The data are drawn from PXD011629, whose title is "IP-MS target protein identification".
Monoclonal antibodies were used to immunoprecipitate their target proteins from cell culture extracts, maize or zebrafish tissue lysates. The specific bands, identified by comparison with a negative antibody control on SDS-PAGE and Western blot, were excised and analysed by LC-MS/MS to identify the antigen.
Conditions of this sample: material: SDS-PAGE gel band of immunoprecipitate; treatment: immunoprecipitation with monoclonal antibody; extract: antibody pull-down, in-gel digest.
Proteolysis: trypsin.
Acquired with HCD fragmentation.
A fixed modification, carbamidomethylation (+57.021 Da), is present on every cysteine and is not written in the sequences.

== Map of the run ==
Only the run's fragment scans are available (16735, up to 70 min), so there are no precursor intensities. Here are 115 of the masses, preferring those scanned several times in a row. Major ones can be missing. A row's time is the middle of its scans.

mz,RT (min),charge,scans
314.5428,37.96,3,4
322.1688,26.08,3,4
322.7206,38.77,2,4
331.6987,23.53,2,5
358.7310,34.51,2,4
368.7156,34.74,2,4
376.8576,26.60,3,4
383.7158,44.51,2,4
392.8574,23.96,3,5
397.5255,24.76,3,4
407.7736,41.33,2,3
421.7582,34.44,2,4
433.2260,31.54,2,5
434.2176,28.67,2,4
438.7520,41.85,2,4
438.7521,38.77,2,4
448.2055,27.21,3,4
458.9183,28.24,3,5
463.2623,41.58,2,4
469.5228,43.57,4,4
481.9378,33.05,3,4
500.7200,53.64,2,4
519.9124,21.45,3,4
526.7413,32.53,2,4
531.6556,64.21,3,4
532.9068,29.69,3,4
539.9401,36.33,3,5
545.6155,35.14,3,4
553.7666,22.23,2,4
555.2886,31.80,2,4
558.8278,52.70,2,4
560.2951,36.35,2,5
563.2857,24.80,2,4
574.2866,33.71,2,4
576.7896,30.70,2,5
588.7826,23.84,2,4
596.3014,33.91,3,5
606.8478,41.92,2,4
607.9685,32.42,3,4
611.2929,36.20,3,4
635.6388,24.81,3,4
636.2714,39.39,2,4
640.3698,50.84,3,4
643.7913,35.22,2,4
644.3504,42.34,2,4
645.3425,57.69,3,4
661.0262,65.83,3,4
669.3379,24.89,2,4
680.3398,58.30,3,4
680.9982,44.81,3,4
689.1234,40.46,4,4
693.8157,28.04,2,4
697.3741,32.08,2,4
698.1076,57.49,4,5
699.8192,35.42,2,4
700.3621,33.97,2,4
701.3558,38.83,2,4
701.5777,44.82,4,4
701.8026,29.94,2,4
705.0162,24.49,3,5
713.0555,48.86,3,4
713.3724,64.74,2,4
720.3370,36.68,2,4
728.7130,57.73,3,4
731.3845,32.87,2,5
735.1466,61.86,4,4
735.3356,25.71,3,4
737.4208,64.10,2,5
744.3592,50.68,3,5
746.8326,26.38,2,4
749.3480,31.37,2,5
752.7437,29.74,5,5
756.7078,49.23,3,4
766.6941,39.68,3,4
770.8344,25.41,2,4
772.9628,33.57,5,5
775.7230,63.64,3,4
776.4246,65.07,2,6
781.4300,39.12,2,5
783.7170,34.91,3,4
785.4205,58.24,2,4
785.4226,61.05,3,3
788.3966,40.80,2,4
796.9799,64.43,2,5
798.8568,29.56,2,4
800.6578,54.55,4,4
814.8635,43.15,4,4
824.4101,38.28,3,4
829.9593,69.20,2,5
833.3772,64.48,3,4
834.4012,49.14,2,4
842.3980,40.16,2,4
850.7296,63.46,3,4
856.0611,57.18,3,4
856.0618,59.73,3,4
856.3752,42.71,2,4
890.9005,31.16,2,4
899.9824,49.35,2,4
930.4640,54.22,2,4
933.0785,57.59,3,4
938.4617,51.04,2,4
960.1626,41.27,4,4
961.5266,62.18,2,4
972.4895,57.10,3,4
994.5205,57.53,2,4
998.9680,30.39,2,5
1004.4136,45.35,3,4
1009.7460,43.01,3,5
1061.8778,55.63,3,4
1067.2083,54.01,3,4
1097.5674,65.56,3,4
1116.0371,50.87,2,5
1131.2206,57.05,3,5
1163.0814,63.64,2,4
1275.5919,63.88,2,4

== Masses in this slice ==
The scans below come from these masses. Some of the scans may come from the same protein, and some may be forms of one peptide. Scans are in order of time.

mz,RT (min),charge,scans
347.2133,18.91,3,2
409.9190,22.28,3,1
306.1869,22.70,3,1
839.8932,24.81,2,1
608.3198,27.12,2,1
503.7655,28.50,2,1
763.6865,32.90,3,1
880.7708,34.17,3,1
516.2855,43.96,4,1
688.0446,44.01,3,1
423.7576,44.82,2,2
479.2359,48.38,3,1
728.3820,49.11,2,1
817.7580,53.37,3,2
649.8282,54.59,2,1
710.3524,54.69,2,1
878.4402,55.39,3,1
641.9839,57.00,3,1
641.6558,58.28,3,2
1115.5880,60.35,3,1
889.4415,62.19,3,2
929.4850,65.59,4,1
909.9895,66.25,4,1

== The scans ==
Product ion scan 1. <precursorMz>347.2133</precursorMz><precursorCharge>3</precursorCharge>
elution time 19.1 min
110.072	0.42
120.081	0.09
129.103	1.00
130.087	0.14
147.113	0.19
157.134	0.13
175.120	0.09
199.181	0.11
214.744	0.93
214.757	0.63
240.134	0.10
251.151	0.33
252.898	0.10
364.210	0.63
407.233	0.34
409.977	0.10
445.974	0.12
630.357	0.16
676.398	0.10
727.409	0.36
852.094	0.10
Identified fragments: 129.103 is y1-H2O; 364.210 is y6^2; 727.409 is y6; 147.113 is y1; 630.357 is y5; 130.087 is y1-NH3
Leading candidate: KALPPRTEK
ID confidence: 0.90
From: Small ribosomal subunit protein mS35 (MRPS35, P82673, Homo sapiens)

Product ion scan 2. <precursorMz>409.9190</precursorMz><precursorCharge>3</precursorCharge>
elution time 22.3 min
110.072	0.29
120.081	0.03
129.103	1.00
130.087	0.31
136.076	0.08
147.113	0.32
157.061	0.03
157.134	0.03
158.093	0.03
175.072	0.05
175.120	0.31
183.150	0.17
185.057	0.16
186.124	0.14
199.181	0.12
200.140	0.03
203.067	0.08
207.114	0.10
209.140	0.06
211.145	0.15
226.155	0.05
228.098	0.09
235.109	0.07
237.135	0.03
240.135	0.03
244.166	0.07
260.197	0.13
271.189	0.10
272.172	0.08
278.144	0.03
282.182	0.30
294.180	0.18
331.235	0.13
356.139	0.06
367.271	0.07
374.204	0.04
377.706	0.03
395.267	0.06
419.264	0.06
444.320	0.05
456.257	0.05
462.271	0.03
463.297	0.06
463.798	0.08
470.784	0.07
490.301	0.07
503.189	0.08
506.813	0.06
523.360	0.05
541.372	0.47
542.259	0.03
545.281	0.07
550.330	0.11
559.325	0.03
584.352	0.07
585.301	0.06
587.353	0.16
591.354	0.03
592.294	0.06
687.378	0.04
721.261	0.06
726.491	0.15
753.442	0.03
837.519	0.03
Identified fragments: 129.103 is y1-H2O; 541.372 is y5; 147.113 is y1; 130.087 is y1-NH3; 282.182 is int PLA; 726.491 is y7; 331.235 is y3; 260.197 is y2; 550.330 is y11^2; 271.189 is y5^2; 506.813 is y10^2; 419.264 is y8-NH3^2; 463.297 is y9^2; 395.267 is int PLAL; 444.320 is y4; 374.204 is b4; 687.378 is b7; 542.259 is b6-NH3; 837.519 is y8-NH3
Leading candidate: KSSAQGKPLALK
ID confidence: 0.99
From: Ran GTPase-activating protein 1 (RANGAP1, P46060, Homo sapiens)

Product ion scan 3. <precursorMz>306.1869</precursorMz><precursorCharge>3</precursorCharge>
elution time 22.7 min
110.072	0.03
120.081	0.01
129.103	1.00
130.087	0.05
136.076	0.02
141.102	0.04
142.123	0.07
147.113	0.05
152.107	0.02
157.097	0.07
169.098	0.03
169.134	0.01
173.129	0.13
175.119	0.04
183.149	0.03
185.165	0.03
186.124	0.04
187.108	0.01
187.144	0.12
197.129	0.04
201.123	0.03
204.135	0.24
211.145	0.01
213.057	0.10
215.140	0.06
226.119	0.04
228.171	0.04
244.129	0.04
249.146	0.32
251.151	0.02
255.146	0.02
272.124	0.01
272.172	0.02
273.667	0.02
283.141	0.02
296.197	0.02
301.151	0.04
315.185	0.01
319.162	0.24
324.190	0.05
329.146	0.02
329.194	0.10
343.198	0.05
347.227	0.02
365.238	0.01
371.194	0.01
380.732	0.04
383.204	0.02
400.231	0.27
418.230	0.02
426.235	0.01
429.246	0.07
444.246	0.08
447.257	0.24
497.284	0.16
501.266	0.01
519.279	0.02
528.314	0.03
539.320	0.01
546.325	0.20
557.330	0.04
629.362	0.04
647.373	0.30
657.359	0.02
Identified fragments: 129.103 is a2; 647.373 is y6; 204.135 is y2; 319.162 is y3; 447.257 is y4; 546.325 is y5; 173.129 is int TV-CO; 187.144 is int IT-CO; 444.246 is int TVKD; 429.246 is y4-H2O; 157.097 is b2; 215.140 is int IT; 324.190 is y6^2; 147.113 is y1; 130.087 is y1-NH3; 343.198 is int VKD; 228.171 is int VK; 244.129 is int KD; 629.362 is y6-H2O; 380.732 is y7^2; 301.151 is y3-H2O; 186.124 is y2-H2O; 197.129 is int IT-H2O; 528.314 is y5-H2O; 201.123 is int TV; 273.667 is y5^2; 187.108 is y2-NH3; 315.185 is y6-H2O^2
Leading candidate: GVITVKDGK
ID confidence: 0.99
From: 60 kDa heat shock protein, mitochondrial (HSPD1, P10809, Homo sapiens)

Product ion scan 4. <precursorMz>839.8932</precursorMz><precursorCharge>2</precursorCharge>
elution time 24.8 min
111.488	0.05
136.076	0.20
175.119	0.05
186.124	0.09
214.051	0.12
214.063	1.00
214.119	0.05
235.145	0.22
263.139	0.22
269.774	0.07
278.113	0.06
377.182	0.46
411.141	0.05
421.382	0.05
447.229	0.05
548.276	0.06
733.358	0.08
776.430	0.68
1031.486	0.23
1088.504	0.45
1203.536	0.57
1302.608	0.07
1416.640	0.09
Identified fragments: 1203.536 is y12; 377.182 is b3; 1088.504 is y11; 1031.486 is y10; 263.139 is b2; 235.145 is a2; 136.076 is imm(Y); 186.124 is int NV-CO; 1416.640 is y14; 733.358 is y7; 1302.608 is y13; 278.113 is int YN; 548.276 is y5; 214.119 is int NV; 447.229 is y4; 175.119 is y1
Leading candidate: VYNVDGPSNNATGQSR
ID confidence: 0.99
From: Vang-like protein 1 (VANGL1, Q8TAA9, Homo sapiens)

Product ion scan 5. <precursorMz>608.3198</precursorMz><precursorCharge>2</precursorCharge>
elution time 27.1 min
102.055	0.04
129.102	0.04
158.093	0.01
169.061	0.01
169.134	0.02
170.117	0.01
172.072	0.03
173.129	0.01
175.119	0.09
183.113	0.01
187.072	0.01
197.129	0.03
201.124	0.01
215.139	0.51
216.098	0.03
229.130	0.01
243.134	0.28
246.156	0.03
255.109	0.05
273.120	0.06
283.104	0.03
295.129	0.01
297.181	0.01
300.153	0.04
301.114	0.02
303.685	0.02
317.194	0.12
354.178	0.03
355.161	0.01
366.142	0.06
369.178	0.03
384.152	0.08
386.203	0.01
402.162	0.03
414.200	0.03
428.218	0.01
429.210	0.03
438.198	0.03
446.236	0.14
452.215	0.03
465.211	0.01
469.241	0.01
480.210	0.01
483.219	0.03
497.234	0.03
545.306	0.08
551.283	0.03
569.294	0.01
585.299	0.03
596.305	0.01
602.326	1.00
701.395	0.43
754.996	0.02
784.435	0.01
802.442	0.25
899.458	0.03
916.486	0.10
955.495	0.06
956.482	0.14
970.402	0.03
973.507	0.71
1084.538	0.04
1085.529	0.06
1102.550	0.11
Identified fragments: 602.326 is y6; 973.507 is y10; 215.139 is a2; 701.395 is y7; 243.134 is b2; 802.442 is y8; 446.236 is y4; 956.482 is y10-NH3; 317.194 is y3; 1102.550 is y11; 916.486 is y9; 175.119 is y1; 545.306 is y5; 273.120 is int GNT; 955.495 is y10-H2O; 1085.529 is y11-NH3; 255.109 is int GNT-H2O; 300.153 is b3; 102.055 is imm(E); 1084.538 is y11-H2O; 283.104 is int EGN-H2O; 172.072 is int GN; 497.234 is b5-H2O; 216.098 is int NT; 585.299 is y6-NH3; 402.162 is int EGNT; 429.210 is y4-NH3; 246.156 is y2; 414.200 is b4; 301.114 is int EGN; 784.435 is y8-H2O; 173.129 is int TV-CO; 386.203 is a4; 169.061 is int EG-H2O; 229.130 is y2-NH3; 158.093 is y1-NH3; 187.072 is int EG; 183.113 is int TV-H2O; 201.124 is int TV; 596.305 is b6-H2O
Leading candidate: LEGNTVGVEAAR
ID confidence: 0.99
From: Ran GTPase-activating protein 1 (RANGAP1, P46060, Homo sapiens)

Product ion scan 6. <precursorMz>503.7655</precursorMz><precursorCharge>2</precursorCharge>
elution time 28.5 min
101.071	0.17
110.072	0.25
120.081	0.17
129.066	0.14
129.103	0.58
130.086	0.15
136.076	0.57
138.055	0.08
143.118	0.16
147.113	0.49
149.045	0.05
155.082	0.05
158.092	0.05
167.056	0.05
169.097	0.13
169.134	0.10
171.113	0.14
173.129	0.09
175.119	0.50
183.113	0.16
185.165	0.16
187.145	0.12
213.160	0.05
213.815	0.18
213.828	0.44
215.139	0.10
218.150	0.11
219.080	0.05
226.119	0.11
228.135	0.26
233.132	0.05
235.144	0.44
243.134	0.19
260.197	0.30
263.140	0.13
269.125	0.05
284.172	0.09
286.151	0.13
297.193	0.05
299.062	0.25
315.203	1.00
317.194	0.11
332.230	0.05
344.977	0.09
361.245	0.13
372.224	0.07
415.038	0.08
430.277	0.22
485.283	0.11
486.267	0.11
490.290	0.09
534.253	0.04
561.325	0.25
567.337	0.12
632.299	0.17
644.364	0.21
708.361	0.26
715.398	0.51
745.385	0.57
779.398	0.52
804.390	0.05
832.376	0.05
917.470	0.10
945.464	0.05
Identified fragments: 129.103 is y1-H2O; 779.398 is y7; 715.398 is y7-CH4SO; 147.113 is y1; 260.197 is y2; 228.135 is b3; 708.361 is y6; 561.325 is y5; 644.364 is y6-CH4SO; 101.071 is a2; 130.086 is y1-NH3; 129.066 is b2; 361.245 is y3; 490.290 is y4
Leading candidate: GAVAM[Oxidation]AETLK
ID confidence: 0.99
From: Ran GTPase-activating protein 1 (RANGAP1, P46060, Homo sapiens)

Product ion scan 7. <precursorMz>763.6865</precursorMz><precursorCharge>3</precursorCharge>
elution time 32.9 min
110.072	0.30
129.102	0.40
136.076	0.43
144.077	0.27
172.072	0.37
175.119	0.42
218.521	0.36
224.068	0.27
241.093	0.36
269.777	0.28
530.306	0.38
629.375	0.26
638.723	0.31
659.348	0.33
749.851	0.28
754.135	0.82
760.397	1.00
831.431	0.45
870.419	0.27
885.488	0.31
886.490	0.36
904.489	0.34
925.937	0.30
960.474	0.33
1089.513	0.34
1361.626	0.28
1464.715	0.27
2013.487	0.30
Identified fragments: 760.397 is y6; 831.431 is y7; 136.076 is imm(Y); 175.119 is y1; 530.306 is y4; 172.072 is b2; 241.093 is b3-H2O; 1089.513 is y9; 960.474 is y8; 659.348 is y5; 110.072 is imm(H); 925.937 is y17-NH3^2; 1361.626 is y12; 749.851 is y13^2; 870.419 is y16^2; 144.077 is a2
Leading candidate: NGSYQGALHNASEEATEQNIR
ID confidence: 0.99
From: Ral GTPase-activating protein subunit alpha-1 (RALGAPA1, Q6GYQ0, Homo sapiens)

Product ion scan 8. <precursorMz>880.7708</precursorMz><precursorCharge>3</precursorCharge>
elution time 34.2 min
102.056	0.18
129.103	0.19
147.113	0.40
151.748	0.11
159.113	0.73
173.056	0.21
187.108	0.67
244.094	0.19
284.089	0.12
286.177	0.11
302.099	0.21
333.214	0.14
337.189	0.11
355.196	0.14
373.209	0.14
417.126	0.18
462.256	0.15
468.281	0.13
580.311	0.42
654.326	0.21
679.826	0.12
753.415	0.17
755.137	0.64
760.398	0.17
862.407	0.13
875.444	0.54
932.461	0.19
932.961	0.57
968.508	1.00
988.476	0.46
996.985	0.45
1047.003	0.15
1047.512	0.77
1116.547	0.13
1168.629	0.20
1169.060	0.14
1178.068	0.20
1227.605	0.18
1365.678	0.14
Identified fragments: 968.508 is y8; 159.113 is a2; 187.108 is b2; 147.113 is y1; 1178.068 is y20^2; 1168.629 is y10; 129.103 is y1-H2O; 244.094 is int NE; 102.056 is imm(E); 1227.605 is y21^2; 753.415 is y6; 462.256 is y4; 333.214 is y3; 373.209 is b4; 1169.060 is y20-H2O^2; 355.196 is b4-H2O; 468.281 is b5-H2O; 679.826 is b12^2; 286.177 is b3
Leading candidate: SVVSLKNEEENENSISQYKESVK
ID confidence: 0.90
From: Small ribosomal subunit protein mS35 (MRPS35, P82673, Homo sapiens)

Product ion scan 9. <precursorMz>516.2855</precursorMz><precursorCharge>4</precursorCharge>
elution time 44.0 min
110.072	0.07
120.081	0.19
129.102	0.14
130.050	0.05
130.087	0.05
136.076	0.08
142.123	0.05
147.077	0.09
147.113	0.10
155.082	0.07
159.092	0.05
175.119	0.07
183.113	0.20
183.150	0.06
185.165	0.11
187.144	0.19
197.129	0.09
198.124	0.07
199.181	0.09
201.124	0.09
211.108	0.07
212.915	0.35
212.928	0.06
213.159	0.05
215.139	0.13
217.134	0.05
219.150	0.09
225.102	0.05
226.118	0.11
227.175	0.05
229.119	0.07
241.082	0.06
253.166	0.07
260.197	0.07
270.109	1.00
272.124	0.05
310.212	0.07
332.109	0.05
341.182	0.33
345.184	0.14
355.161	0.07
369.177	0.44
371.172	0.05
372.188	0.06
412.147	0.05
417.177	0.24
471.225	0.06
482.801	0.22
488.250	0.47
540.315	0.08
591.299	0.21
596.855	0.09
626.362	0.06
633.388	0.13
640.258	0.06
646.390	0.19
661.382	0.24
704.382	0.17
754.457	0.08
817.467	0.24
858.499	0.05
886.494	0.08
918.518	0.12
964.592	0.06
Identified fragments: 482.801 is y9^2; 646.390 is y12^2; 129.102 is y1-H2O; 147.113 is y1; 201.124 is a2; 596.855 is y11^2; 754.457 is y7; 540.315 is y10^2; 229.119 is b2; 110.072 is imm(H); 211.108 is b2-H2O; 640.258 is b6-H2O; 964.592 is y9; 626.362 is y6; 130.087 is y1-NH3
Leading candidate: EVEENGIVLDPLKATHAVK
ID confidence: 0.90
From: Ceramide transfer protein (CERT1, Q9Y5P4, Homo sapiens)
Another precursor seems to contribute: LTLISEDIK, 2+, precursor 516.30. Ions: 215.139 is b2; 260.197 is y2; 591.299 is y5; 704.382 is y6; 817.467 is y7; 918.518 is y8

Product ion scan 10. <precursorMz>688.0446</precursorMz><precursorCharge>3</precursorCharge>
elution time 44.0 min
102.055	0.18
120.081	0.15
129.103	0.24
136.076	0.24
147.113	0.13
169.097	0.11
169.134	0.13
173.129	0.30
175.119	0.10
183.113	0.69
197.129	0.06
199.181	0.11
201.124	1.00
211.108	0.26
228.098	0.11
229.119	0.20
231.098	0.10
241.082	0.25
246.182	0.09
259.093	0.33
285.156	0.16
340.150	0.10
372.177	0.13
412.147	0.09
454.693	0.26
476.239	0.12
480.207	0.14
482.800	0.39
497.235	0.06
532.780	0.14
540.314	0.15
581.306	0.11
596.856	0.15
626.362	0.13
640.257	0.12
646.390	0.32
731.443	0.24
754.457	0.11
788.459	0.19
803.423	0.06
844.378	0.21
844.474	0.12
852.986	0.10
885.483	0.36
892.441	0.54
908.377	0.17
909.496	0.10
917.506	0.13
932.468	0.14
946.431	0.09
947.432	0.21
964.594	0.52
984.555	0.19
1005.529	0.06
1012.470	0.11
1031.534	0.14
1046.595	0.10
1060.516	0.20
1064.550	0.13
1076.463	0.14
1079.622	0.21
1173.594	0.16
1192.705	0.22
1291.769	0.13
The same neutral mass as scan 9, at another charge and at about the same time. Shared peaks include that scan's y1, y6, y7, y9, y9^2, y10^2, y11^2 and y12^2.
Identified fragments: 201.124 is a2; 964.594 is y9; 482.800 is y9^2; 259.093 is int EE; 646.390 is y12^2; 211.108 is b2-H2O; 241.082 is int EE-H2O; 129.103 is y1-H2O; 731.443 is y14^2; 1192.705 is y11; 1079.622 is y10; 229.119 is b2; 788.459 is y15^2; 102.055 is a1; 285.156 is int NGI; 540.314 is y10^2; 596.856 is y11^2; 1291.769 is y12; 147.113 is y1; 626.362 is y6; 917.506 is y17^2; 844.474 is y16-NH3^2; 640.257 is b6-H2O; 754.457 is y7; 852.986 is y16^2; 231.098 is int EE-CO; 340.150 is b3-H2O; 246.182 is y2
Leading candidate: EVEENGIVLDPLKATHAVK
ID confidence: 0.99
From: Ceramide transfer protein (CERT1, Q9Y5P4, Homo sapiens)

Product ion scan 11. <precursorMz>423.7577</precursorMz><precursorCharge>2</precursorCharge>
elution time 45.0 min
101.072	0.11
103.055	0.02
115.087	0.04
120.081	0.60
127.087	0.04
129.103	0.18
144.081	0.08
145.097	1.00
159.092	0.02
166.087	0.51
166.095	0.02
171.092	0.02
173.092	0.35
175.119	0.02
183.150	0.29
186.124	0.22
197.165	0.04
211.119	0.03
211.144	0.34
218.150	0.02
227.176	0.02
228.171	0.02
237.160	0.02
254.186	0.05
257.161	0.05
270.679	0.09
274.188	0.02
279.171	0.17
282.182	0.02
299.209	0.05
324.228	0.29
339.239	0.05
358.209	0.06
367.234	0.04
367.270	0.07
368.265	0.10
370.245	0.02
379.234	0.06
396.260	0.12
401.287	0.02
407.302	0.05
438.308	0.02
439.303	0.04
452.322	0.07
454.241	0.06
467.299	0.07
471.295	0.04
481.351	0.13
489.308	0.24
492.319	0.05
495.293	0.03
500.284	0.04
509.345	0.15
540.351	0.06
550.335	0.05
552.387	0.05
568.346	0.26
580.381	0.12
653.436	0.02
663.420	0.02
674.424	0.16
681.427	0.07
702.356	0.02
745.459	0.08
Identified fragments: 145.097 is a2; 120.081 is imm(F); 166.087 is y1; 173.092 is b2; 211.144 is int PI; 324.228 is int PIL; 183.150 is int PI-CO; 568.346 is b6; 489.308 is y4; 186.124 is int GK; 279.171 is y2; 674.424 is y6; 396.260 is int GKPI; 745.459 is y7; 681.427 is b7; 452.322 is int KPIL; 540.351 is a6; 358.209 is b4; 339.239 is int KPI; 257.161 is int AGK; 550.335 is b6-H2O; 471.295 is y4-H2O; 653.436 is a7; 663.420 is b7-H2O; 171.092 is b4-NH3^2; 227.176 is int IL
Leading candidate: TAGKPILF
ID confidence: 0.95
From: Ceramide transfer protein (CERT1, Q9Y5P4, Homo sapiens)

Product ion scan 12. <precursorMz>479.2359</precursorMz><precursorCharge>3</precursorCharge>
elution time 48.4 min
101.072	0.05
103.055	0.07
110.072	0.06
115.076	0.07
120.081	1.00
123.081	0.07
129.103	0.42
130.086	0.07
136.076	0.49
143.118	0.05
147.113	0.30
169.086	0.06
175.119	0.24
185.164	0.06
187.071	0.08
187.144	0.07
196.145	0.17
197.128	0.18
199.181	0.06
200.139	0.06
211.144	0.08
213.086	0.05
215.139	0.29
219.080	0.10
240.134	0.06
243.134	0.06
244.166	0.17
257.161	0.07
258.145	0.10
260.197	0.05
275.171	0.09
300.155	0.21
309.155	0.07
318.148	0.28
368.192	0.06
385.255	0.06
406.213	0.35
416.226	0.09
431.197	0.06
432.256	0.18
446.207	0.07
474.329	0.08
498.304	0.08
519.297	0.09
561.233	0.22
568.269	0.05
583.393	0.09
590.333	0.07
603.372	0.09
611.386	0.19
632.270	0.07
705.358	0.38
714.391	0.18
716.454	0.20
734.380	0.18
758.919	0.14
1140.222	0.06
Identified fragments: 129.103 is y1-H2O; 705.358 is y6; 406.213 is y3; 147.113 is y1; 318.148 is b3; 561.233 is b5; 300.155 is int DAL; 258.145 is y2-NH3; 219.080 is b2; 519.297 is y4; 275.171 is y2; 446.207 is b4; 590.333 is y5; 257.161 is y2-H2O; 130.086 is y1-NH3; 632.270 is b6; 431.197 is int DALM; 568.269 is b6-CH4SO; 101.072 is imm(Q)
Leading candidate: M[Oxidation]AVQDAVDALMQK
ID confidence: 0.99
From: Ran GTPase-activating protein 1 (RANGAP1, P46060, Homo sapiens)

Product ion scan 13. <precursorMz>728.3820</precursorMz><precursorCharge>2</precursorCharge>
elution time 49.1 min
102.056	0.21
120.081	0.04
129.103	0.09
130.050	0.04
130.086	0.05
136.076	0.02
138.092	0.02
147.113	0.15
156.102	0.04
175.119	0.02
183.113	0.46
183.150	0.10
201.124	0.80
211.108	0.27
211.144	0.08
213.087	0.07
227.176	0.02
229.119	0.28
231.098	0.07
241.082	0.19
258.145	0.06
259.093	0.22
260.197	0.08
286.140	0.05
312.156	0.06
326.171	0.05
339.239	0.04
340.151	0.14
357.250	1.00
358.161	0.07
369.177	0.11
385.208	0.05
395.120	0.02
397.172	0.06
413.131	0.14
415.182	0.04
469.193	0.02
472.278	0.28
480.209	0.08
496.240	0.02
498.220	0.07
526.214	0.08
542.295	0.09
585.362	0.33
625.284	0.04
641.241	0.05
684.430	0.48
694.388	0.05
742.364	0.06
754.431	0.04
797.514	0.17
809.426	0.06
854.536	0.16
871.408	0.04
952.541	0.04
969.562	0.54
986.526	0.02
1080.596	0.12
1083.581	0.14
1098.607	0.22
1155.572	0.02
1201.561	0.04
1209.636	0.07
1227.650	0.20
Identified fragments: 357.250 is y3; 201.124 is a2; 969.562 is y9; 684.430 is y6; 585.362 is y5; 472.278 is y4; 229.119 is b2; 211.108 is b2-H2O; 1098.607 is y10; 259.093 is int EE; 102.056 is a1; 1227.650 is y11; 241.082 is int EE-H2O; 797.514 is y7; 854.536 is y8; 147.113 is y1; 340.151 is b3-H2O; 1080.596 is y10-H2O; 183.150 is int PL-CO; 129.103 is y1-H2O; 211.144 is int PL; 260.197 is y2; 231.098 is int EE-CO; 213.087 is int DP; 358.161 is b3; 1209.636 is y11-H2O; 385.208 is int N[Deamidated]GIV; 641.241 is b6-H2O; 130.086 is y1-NH3; 286.140 is int N[Deamidated]GI; 326.171 is int LDP; 952.541 is y9-NH3; 871.408 is b8; 415.182 is int EN[Deamidated]GI; 339.239 is y3-H2O; 469.193 is b4-H2O
Leading candidate: EVEEN[Deamidated]GIVLDPLK
ID confidence: 0.99
From: Ceramide transfer protein (CERT1, Q9Y5P4, Homo sapiens)

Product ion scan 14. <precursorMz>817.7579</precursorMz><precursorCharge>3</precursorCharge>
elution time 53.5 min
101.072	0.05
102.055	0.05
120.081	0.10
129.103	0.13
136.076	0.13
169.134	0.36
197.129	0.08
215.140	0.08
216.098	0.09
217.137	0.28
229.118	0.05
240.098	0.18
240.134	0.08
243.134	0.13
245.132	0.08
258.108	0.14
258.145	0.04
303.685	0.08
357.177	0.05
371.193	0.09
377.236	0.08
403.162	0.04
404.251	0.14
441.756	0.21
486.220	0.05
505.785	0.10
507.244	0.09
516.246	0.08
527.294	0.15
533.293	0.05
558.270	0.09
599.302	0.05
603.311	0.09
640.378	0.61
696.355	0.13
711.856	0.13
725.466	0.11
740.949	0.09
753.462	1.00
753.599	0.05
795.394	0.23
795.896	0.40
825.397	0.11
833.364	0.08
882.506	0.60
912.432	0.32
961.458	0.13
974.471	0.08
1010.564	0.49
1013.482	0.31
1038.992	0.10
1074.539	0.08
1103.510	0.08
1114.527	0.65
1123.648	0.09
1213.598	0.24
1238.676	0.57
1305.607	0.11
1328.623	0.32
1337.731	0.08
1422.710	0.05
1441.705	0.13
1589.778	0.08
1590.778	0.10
Identified fragments: 753.462 is b6; 1114.527 is y9; 640.378 is b5; 882.506 is b7; 1238.676 is b10; 1010.564 is b8; 912.432 is y7; 1328.623 is y11; 1013.482 is y8; 1213.598 is y10; 441.756 is b7^2; 240.098 is int QE-H2O; 527.294 is b4; 258.108 is int QE; 404.251 is y3; 243.134 is int EI; 1441.705 is y12; 129.103 is y1-H2O; 696.355 is y5; 136.076 is imm(Y); 725.466 is a6; 825.397 is y6; 505.785 is b8^2; 1123.648 is b9; 507.244 is y8^2; 371.193 is int IQE; 1337.731 is b11; 215.140 is int EI-CO; 377.236 is b6^2; 486.220 is int EQLD; 229.118 is int LD; 101.072 is imm(Q); 357.177 is int QLD; 102.055 is imm(E); 533.293 is y4; 258.145 is y2-H2O
Leading candidate: RIQEIIEQLDVTTSEYEKEK
ID confidence: 0.99
From: 60 kDa heat shock protein, mitochondrial (HSPD1, P10809, Homo sapiens)

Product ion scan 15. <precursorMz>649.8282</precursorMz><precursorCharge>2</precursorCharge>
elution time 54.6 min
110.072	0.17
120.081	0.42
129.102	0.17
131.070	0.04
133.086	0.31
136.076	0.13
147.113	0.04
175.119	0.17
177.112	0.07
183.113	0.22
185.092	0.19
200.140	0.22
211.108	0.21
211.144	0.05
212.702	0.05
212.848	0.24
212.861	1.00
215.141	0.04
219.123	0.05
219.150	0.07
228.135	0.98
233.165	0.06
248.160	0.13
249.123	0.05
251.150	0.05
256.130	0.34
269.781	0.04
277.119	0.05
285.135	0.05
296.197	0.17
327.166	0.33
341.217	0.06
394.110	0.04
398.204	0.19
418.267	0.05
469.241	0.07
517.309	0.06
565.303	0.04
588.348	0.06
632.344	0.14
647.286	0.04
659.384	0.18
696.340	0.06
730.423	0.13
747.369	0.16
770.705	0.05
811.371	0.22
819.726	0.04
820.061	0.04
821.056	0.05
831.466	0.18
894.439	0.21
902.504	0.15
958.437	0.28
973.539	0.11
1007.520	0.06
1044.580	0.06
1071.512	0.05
Identified fragments: 228.135 is b2; 120.081 is imm(F); 958.437 is y8; 200.140 is a2; 811.371 is y7; 894.439 is y8-CH4SO; 211.108 is b2-NH3; 129.102 is y1-H2O; 747.369 is y7-CH4SO; 632.344 is y6-CH4SO; 248.160 is y2; 1007.520 is y9-CH4SO; 696.340 is y6; 341.217 is b3; 1071.512 is y9; 418.267 is y4; 147.113 is y1; 565.303 is y5; 394.110 is int DMM[Oxidation]
Leading candidate: LNIFDMM[Oxidation]AVTK
ID confidence: 0.70
Other candidates: LNIFDM[Oxidation]MAVTK (0.25)
From: Small ribosomal subunit protein mS31 (MRPS31, Q92665, Homo sapiens)

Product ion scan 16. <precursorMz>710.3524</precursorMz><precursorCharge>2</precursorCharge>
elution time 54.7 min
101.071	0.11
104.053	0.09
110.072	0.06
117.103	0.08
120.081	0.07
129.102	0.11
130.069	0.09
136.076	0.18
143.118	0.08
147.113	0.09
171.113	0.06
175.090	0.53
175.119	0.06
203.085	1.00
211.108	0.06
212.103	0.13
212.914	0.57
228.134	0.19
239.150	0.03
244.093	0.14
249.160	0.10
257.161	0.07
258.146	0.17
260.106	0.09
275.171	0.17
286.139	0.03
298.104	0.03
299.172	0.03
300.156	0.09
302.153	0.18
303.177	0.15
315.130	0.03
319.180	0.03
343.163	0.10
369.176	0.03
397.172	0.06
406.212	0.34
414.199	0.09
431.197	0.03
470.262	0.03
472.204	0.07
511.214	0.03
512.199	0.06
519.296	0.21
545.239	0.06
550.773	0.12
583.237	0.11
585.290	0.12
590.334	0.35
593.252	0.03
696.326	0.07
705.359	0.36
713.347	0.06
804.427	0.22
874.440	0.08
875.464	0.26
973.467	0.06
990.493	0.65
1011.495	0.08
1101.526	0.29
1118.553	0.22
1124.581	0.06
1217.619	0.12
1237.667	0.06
Relative to scan 12, the neutral mass is about 16.00 Da lighter. Shared peaks include scan 12's y1, y2, y3, y4, y5 and y6. Moved by the same mass: scan 12's b2 to 203.085, b3 to 302.153, b5 to 545.239.
Identified fragments: 203.085 is b2; 990.493 is y9; 175.090 is a2; 705.359 is y6; 590.334 is y5; 406.212 is y3; 1101.526 is y10-NH3; 875.464 is y8; 804.427 is y7; 1118.553 is y10; 519.296 is y4; 228.134 is int VQ; 302.153 is b3; 258.146 is y2-NH3; 275.171 is y2; 244.093 is int QD; 1217.619 is y11; 550.773 is y10-H2O^2; 129.102 is y1-H2O; 101.071 is imm(Q); 343.163 is int VQD; 260.106 is int MQ; 300.156 is int DAL; 414.199 is int AVQD; 147.113 is y1; 104.053 is imm(M); 143.118 is int AV-CO; 257.161 is y2-H2O; 171.113 is int AV; 973.467 is y9-NH3; 545.239 is b5; 286.139 is int DAV; 431.197 is int DALM; 315.130 is int QDA; 299.172 is int AVQ
Leading candidate: MAVQDAVDALMQK
ID confidence: 0.99
From: Ran GTPase-activating protein 1 (RANGAP1, P46060, Homo sapiens)

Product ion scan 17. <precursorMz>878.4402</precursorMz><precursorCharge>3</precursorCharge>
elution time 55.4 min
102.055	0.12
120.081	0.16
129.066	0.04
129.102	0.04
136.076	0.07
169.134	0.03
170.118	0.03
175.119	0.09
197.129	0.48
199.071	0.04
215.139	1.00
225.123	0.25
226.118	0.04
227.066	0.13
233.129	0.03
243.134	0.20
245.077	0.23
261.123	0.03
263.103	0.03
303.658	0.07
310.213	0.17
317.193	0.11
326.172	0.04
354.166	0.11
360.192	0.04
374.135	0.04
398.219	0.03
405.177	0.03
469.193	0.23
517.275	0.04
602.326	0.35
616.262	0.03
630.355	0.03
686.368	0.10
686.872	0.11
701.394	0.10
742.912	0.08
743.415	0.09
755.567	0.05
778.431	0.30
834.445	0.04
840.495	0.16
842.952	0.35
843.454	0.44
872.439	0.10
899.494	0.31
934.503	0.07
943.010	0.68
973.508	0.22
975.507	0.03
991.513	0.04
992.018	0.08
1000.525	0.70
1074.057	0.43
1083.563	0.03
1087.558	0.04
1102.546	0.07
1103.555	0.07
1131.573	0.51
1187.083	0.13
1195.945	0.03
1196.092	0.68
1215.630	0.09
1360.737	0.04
Compared with scan 5, the neutral mass is about 1417.67 Da heavier. The peaks in common include scan 5's y1, y3, y6, y7, y10 and y11.
Identified fragments: 215.139 is a2; 1000.525 is y19^2; 1196.092 is y22^2; 943.010 is y18^2; 1131.573 is y21^2; 843.454 is y16^2+i; 1074.057 is y20^2; 842.952 is y16^2; 602.326 is y6; 899.494 is y17^2; 778.431 is y15^2; 225.123 is b2-H2O; 469.193 is b4-H2O; 245.077 is int ED; 973.508 is y10; 243.134 is b2; 120.081 is imm(F); 227.066 is int ED-H2O; 1187.083 is y22-H2O^2; 102.055 is a1; 686.872 is y13^2+i; 317.193 is y3; 354.166 is b3-H2O; 701.394 is y7; 686.368 is y13^2; 872.439 is prec-H2O^3; 743.415 is y14^2+i; 1215.630 is y12; 175.119 is y1; 742.912 is y14^2; 992.018 is y19-NH3^2; 1103.555 is y11+i; 1102.546 is y11; 934.503 is y18-NH3^2; 991.513 is y19-H2O^2; 834.445 is y16-NH3^2; 616.262 is b5-H2O; 263.103 is int DF
Leading candidate: EIEDFDSLEALRLEGNTVGVEAAR
ID confidence: 0.99
From: Ran GTPase-activating protein 1 (RANGAP1, P46060, Homo sapiens)

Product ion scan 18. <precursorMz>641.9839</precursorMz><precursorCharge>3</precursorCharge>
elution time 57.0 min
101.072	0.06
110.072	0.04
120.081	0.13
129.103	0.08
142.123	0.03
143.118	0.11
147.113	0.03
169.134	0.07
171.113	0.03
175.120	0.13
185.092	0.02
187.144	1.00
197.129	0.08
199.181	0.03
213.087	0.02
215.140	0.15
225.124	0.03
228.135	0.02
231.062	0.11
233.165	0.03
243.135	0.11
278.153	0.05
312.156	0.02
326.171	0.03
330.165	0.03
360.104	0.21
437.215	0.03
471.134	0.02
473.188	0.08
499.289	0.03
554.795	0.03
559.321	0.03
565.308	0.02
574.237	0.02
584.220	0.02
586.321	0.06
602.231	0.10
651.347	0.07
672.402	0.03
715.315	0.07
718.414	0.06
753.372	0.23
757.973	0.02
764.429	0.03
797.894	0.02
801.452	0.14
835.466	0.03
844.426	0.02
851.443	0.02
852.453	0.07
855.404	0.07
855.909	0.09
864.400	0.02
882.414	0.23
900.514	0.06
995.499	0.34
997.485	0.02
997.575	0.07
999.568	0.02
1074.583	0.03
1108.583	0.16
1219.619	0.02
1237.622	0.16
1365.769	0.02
Identified fragments: 187.144 is a2; 995.499 is y8; 753.372 is y6; 882.414 is y7; 360.104 is int N[Deamidated]DE; 1108.583 is y9; 1237.622 is y10; 215.140 is b2; 175.120 is y1; 120.081 is imm(F); 243.135 is int EL; 231.062 is int N[Deamidated]D; 855.909 is y14^2+i; 473.188 is int LN[Deamidated]DE; 197.129 is b2-H2O; 855.404 is y14^2; 330.165 is b3; 437.215 is y3; 554.795 is y9^2; 225.124 is int EL-H2O; 312.156 is b3-H2O; 1219.619 is y10-H2O; 574.237 is b5; 565.308 is y4; 797.894 is y13^2; 864.400 is y7-H2O
Leading candidate: TLN[Deamidated]DELEIIEGMKFDR
ID confidence: 0.99
From: 60 kDa heat shock protein, mitochondrial (HSPD1, P10809, Homo sapiens)

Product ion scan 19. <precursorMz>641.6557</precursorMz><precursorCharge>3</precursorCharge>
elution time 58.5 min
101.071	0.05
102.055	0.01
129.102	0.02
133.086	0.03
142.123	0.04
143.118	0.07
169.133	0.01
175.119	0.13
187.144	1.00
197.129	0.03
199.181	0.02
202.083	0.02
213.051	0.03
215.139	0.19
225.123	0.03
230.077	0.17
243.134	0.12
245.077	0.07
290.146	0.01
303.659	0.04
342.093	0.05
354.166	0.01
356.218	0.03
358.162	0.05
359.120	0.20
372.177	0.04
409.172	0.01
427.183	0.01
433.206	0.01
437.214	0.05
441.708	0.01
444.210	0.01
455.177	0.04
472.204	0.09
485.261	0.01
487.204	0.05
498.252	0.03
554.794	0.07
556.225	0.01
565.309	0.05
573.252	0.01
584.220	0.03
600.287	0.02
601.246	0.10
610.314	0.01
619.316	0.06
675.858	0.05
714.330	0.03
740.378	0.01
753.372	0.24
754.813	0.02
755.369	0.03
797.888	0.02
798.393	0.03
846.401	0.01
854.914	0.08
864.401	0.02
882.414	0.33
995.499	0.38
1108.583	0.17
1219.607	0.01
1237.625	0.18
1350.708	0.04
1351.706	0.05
Compared with scan 18, the neutral mass is about 0.98 Da lighter. The peaks in common include that scan's y4, y6, y7, y8, y9, y9^2, y10 and y13^2. Shifted by that mass, divided by the ion's charge: that scan's b5 to 573.252, y14^2 to 854.914.
Identified fragments: 187.144 is a2; 995.499 is y8; 882.414 is y7; 753.372 is y6; 359.120 is int NDE; 215.139 is b2; 1237.625 is y10; 230.077 is int ND; 1108.583 is y9; 175.119 is y1; 243.134 is int EL; 472.204 is int LNDE; 854.914 is y14^2; 245.077 is int DE; 554.794 is y9^2; 619.316 is y10^2; 675.858 is y11^2; 358.162 is int DEL; 437.214 is y3; 487.204 is int DELE; 565.309 is y4; 1351.706 is y11+i; 372.177 is int ELE; 1350.708 is y11; 356.218 is int LEI; 798.393 is y13^2+i; 498.252 is y8^2; 197.129 is b2-H2O; 225.123 is int EL-H2O; 797.888 is y13^2; 864.401 is y7-H2O; 202.083 is int ND-CO; 740.378 is y12^2; 102.055 is imm(E); 556.225 is b5-NH3; 427.183 is b4-NH3; 441.708 is y7^2; 485.261 is int ELEI; 610.314 is y10-H2O^2; 846.401 is y14-NH3^2; 444.210 is b4; 354.166 is int ELE-H2O; 1219.607 is y10-H2O; 290.146 is y2; 573.252 is b5
Leading candidate: TLNDELEIIEGMKFDR
ID confidence: 0.99
From: 60 kDa heat shock protein, mitochondrial (HSPD1, P10809, Homo sapiens)

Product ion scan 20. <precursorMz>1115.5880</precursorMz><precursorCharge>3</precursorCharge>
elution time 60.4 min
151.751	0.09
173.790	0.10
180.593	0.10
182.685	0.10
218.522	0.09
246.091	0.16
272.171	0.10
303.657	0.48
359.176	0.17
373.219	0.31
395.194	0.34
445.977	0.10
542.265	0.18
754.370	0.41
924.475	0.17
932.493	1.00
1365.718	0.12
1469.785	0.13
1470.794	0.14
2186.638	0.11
Identified fragments: no ion series assigned
Leading candidate: unknown

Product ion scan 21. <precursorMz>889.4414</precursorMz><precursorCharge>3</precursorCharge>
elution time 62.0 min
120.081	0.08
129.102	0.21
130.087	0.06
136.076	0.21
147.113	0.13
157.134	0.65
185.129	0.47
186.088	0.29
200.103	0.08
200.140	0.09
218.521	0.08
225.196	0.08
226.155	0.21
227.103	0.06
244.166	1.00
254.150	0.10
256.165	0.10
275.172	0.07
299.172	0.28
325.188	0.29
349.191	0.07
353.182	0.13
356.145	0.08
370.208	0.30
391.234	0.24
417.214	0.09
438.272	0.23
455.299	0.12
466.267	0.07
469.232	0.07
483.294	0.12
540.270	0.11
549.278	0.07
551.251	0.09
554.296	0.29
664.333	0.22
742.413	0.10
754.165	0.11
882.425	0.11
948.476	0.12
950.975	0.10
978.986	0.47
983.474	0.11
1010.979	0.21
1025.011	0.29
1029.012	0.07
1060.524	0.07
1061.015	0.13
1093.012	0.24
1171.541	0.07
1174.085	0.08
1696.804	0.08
Identified fragments: 244.166 is y2; 157.134 is a2; 978.986 is y17-CH4SO^2; 185.129 is b2; 370.208 is b4; 186.088 is int AN; 554.296 is y4; 299.172 is int IAN; 391.234 is y3; 129.102 is y1-H2O; 1010.979 is y17^2; 136.076 is imm(Y); 226.155 is y2-H2O; 353.182 is b4-NH3; 147.113 is y1; 483.294 is b5; 455.299 is a5; 256.165 is b3; 120.081 is imm(F); 1171.541 is y9; 466.267 is b5-NH3; 130.087 is y1-NH3
Leading candidate: AIANLYGPLM[Oxidation]ALNHM[Oxidation]VQQDYFPK
ID confidence: 0.90
From: Ran GTPase-activating protein 1 (RANGAP1, P46060, Homo sapiens)

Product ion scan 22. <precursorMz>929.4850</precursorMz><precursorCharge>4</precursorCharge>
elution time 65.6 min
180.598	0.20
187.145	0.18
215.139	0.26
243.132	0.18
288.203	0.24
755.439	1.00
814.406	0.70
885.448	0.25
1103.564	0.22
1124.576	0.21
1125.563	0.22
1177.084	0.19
Identified fragments: 814.406 is y7; 215.139 is b2; 885.448 is y8; 288.203 is y2; 1103.564 is y22^2; 1124.576 is y11; 1177.084 is y23^2; 187.145 is a2; 243.132 is int LE
Leading candidate: TLLEGPDPAELLLM[Oxidation]GSYLGKPGPPQPAAAPEGQDLR
ID confidence: 0.60
From: Nuclear envelope pore membrane protein POM 121 (POM121, Q96HA1, Homo sapiens), if the peptide is right

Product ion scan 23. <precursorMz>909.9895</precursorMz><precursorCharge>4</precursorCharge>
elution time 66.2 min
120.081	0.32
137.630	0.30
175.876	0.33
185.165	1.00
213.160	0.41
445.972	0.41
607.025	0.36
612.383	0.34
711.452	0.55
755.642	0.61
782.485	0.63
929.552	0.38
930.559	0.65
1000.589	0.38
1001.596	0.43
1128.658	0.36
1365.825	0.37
Identified fragments: 185.165 is a2; 782.485 is y7; 711.452 is y6; 1001.596 is y9+i; 213.160 is b2; 929.552 is y8; 1000.589 is y9; 1128.658 is y10; 612.383 is y5; 120.081 is imm(F)
Leading candidate: VIGTLEEVHM[Oxidation]PQNGINHPGITALAQAFAVNPLLR
ID confidence: 0.60
From: Ran GTPase-activating protein 1 (RANGAP1, P46060, Homo sapiens), if the peptide is right

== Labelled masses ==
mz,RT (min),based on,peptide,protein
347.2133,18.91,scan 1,KALPPRTEK,MRPS35
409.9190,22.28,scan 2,KSSAQGKPLALK,RANGAP1
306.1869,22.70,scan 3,GVITVKDGK,HSPD1
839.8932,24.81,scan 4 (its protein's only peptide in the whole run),VYNVDGPSNNATGQSR,VANGL1 (rests on one peptide)
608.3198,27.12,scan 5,LEGNTVGVEAAR,RANGAP1
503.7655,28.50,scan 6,GAVAM[Oxidation]AETLK,RANGAP1
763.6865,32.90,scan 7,NGSYQGALHNASEEATEQNIR,RALGAPA1
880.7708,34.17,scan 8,SVVSLKNEEENENSISQYKESVK,MRPS35
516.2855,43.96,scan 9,EVEENGIVLDPLKATHAVK,CERT1
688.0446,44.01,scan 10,EVEENGIVLDPLKATHAVK,CERT1
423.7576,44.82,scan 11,TAGKPILF,CERT1
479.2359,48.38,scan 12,M[Oxidation]AVQDAVDALMQK,RANGAP1
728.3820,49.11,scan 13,EVEEN[Deamidated]GIVLDPLK,CERT1
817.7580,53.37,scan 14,RIQEIIEQLDVTTSEYEKEK,HSPD1
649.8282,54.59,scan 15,LNIFDMM[Oxidation]AVTK (site uncertain),MRPS31
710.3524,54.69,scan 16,MAVQDAVDALMQK,RANGAP1
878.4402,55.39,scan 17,EIEDFDSLEALRLEGNTVGVEAAR,RANGAP1
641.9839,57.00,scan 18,TLN[Deamidated]DELEIIEGMKFDR,HSPD1
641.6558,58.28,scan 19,TLNDELEIIEGMKFDR,HSPD1
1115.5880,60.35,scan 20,unknown,-
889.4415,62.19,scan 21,AIANLYGPLM[Oxidation]ALNHM[Oxidation]VQQDYFPK,RANGAP1
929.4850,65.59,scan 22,TLLEGPDPAELLLM[Oxidation]GSYLGKPGPPQPAAAPEGQDLR (uncertain),"POM121, if the peptide is right"
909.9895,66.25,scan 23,VIGTLEEVHM[Oxidation]PQNGINHPGITALAQAFAVNPLLR (uncertain),"RANGAP1, if the peptide is right"

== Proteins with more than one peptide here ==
- Scans 1 and 8: 2 peptides of Small ribosomal subunit protein mS35 (MRPS35, P82673, Homo sapiens). These scans cover residues 51-59 and 295-317 of its 323 residues.
- Scans 2, 5, 6, 12, 16, 17 and 21: 6 peptides of Ran GTPase-activating protein 1 (RANGAP1, P46060, Homo sapiens). These scans cover residues 44-67, 172-183, 252-261, 488-500 and 531-553 of its 587 residues. Scan 23 may belong here too.
- Scans 3, 14, 18 and 19: 3 peptides of 60 kDa heat shock protein, mitochondrial (HSPD1, P10809, Homo sapiens). These scans cover residues 197-221 and 370-389 of its 573 residues.
- Scans 9, 10, 11 and 13: 3 peptides of Ceramide transfer protein (CERT1, Q9Y5P4, Homo sapiens). These scans cover residues 433-451 and 617-624 of its 624 residues.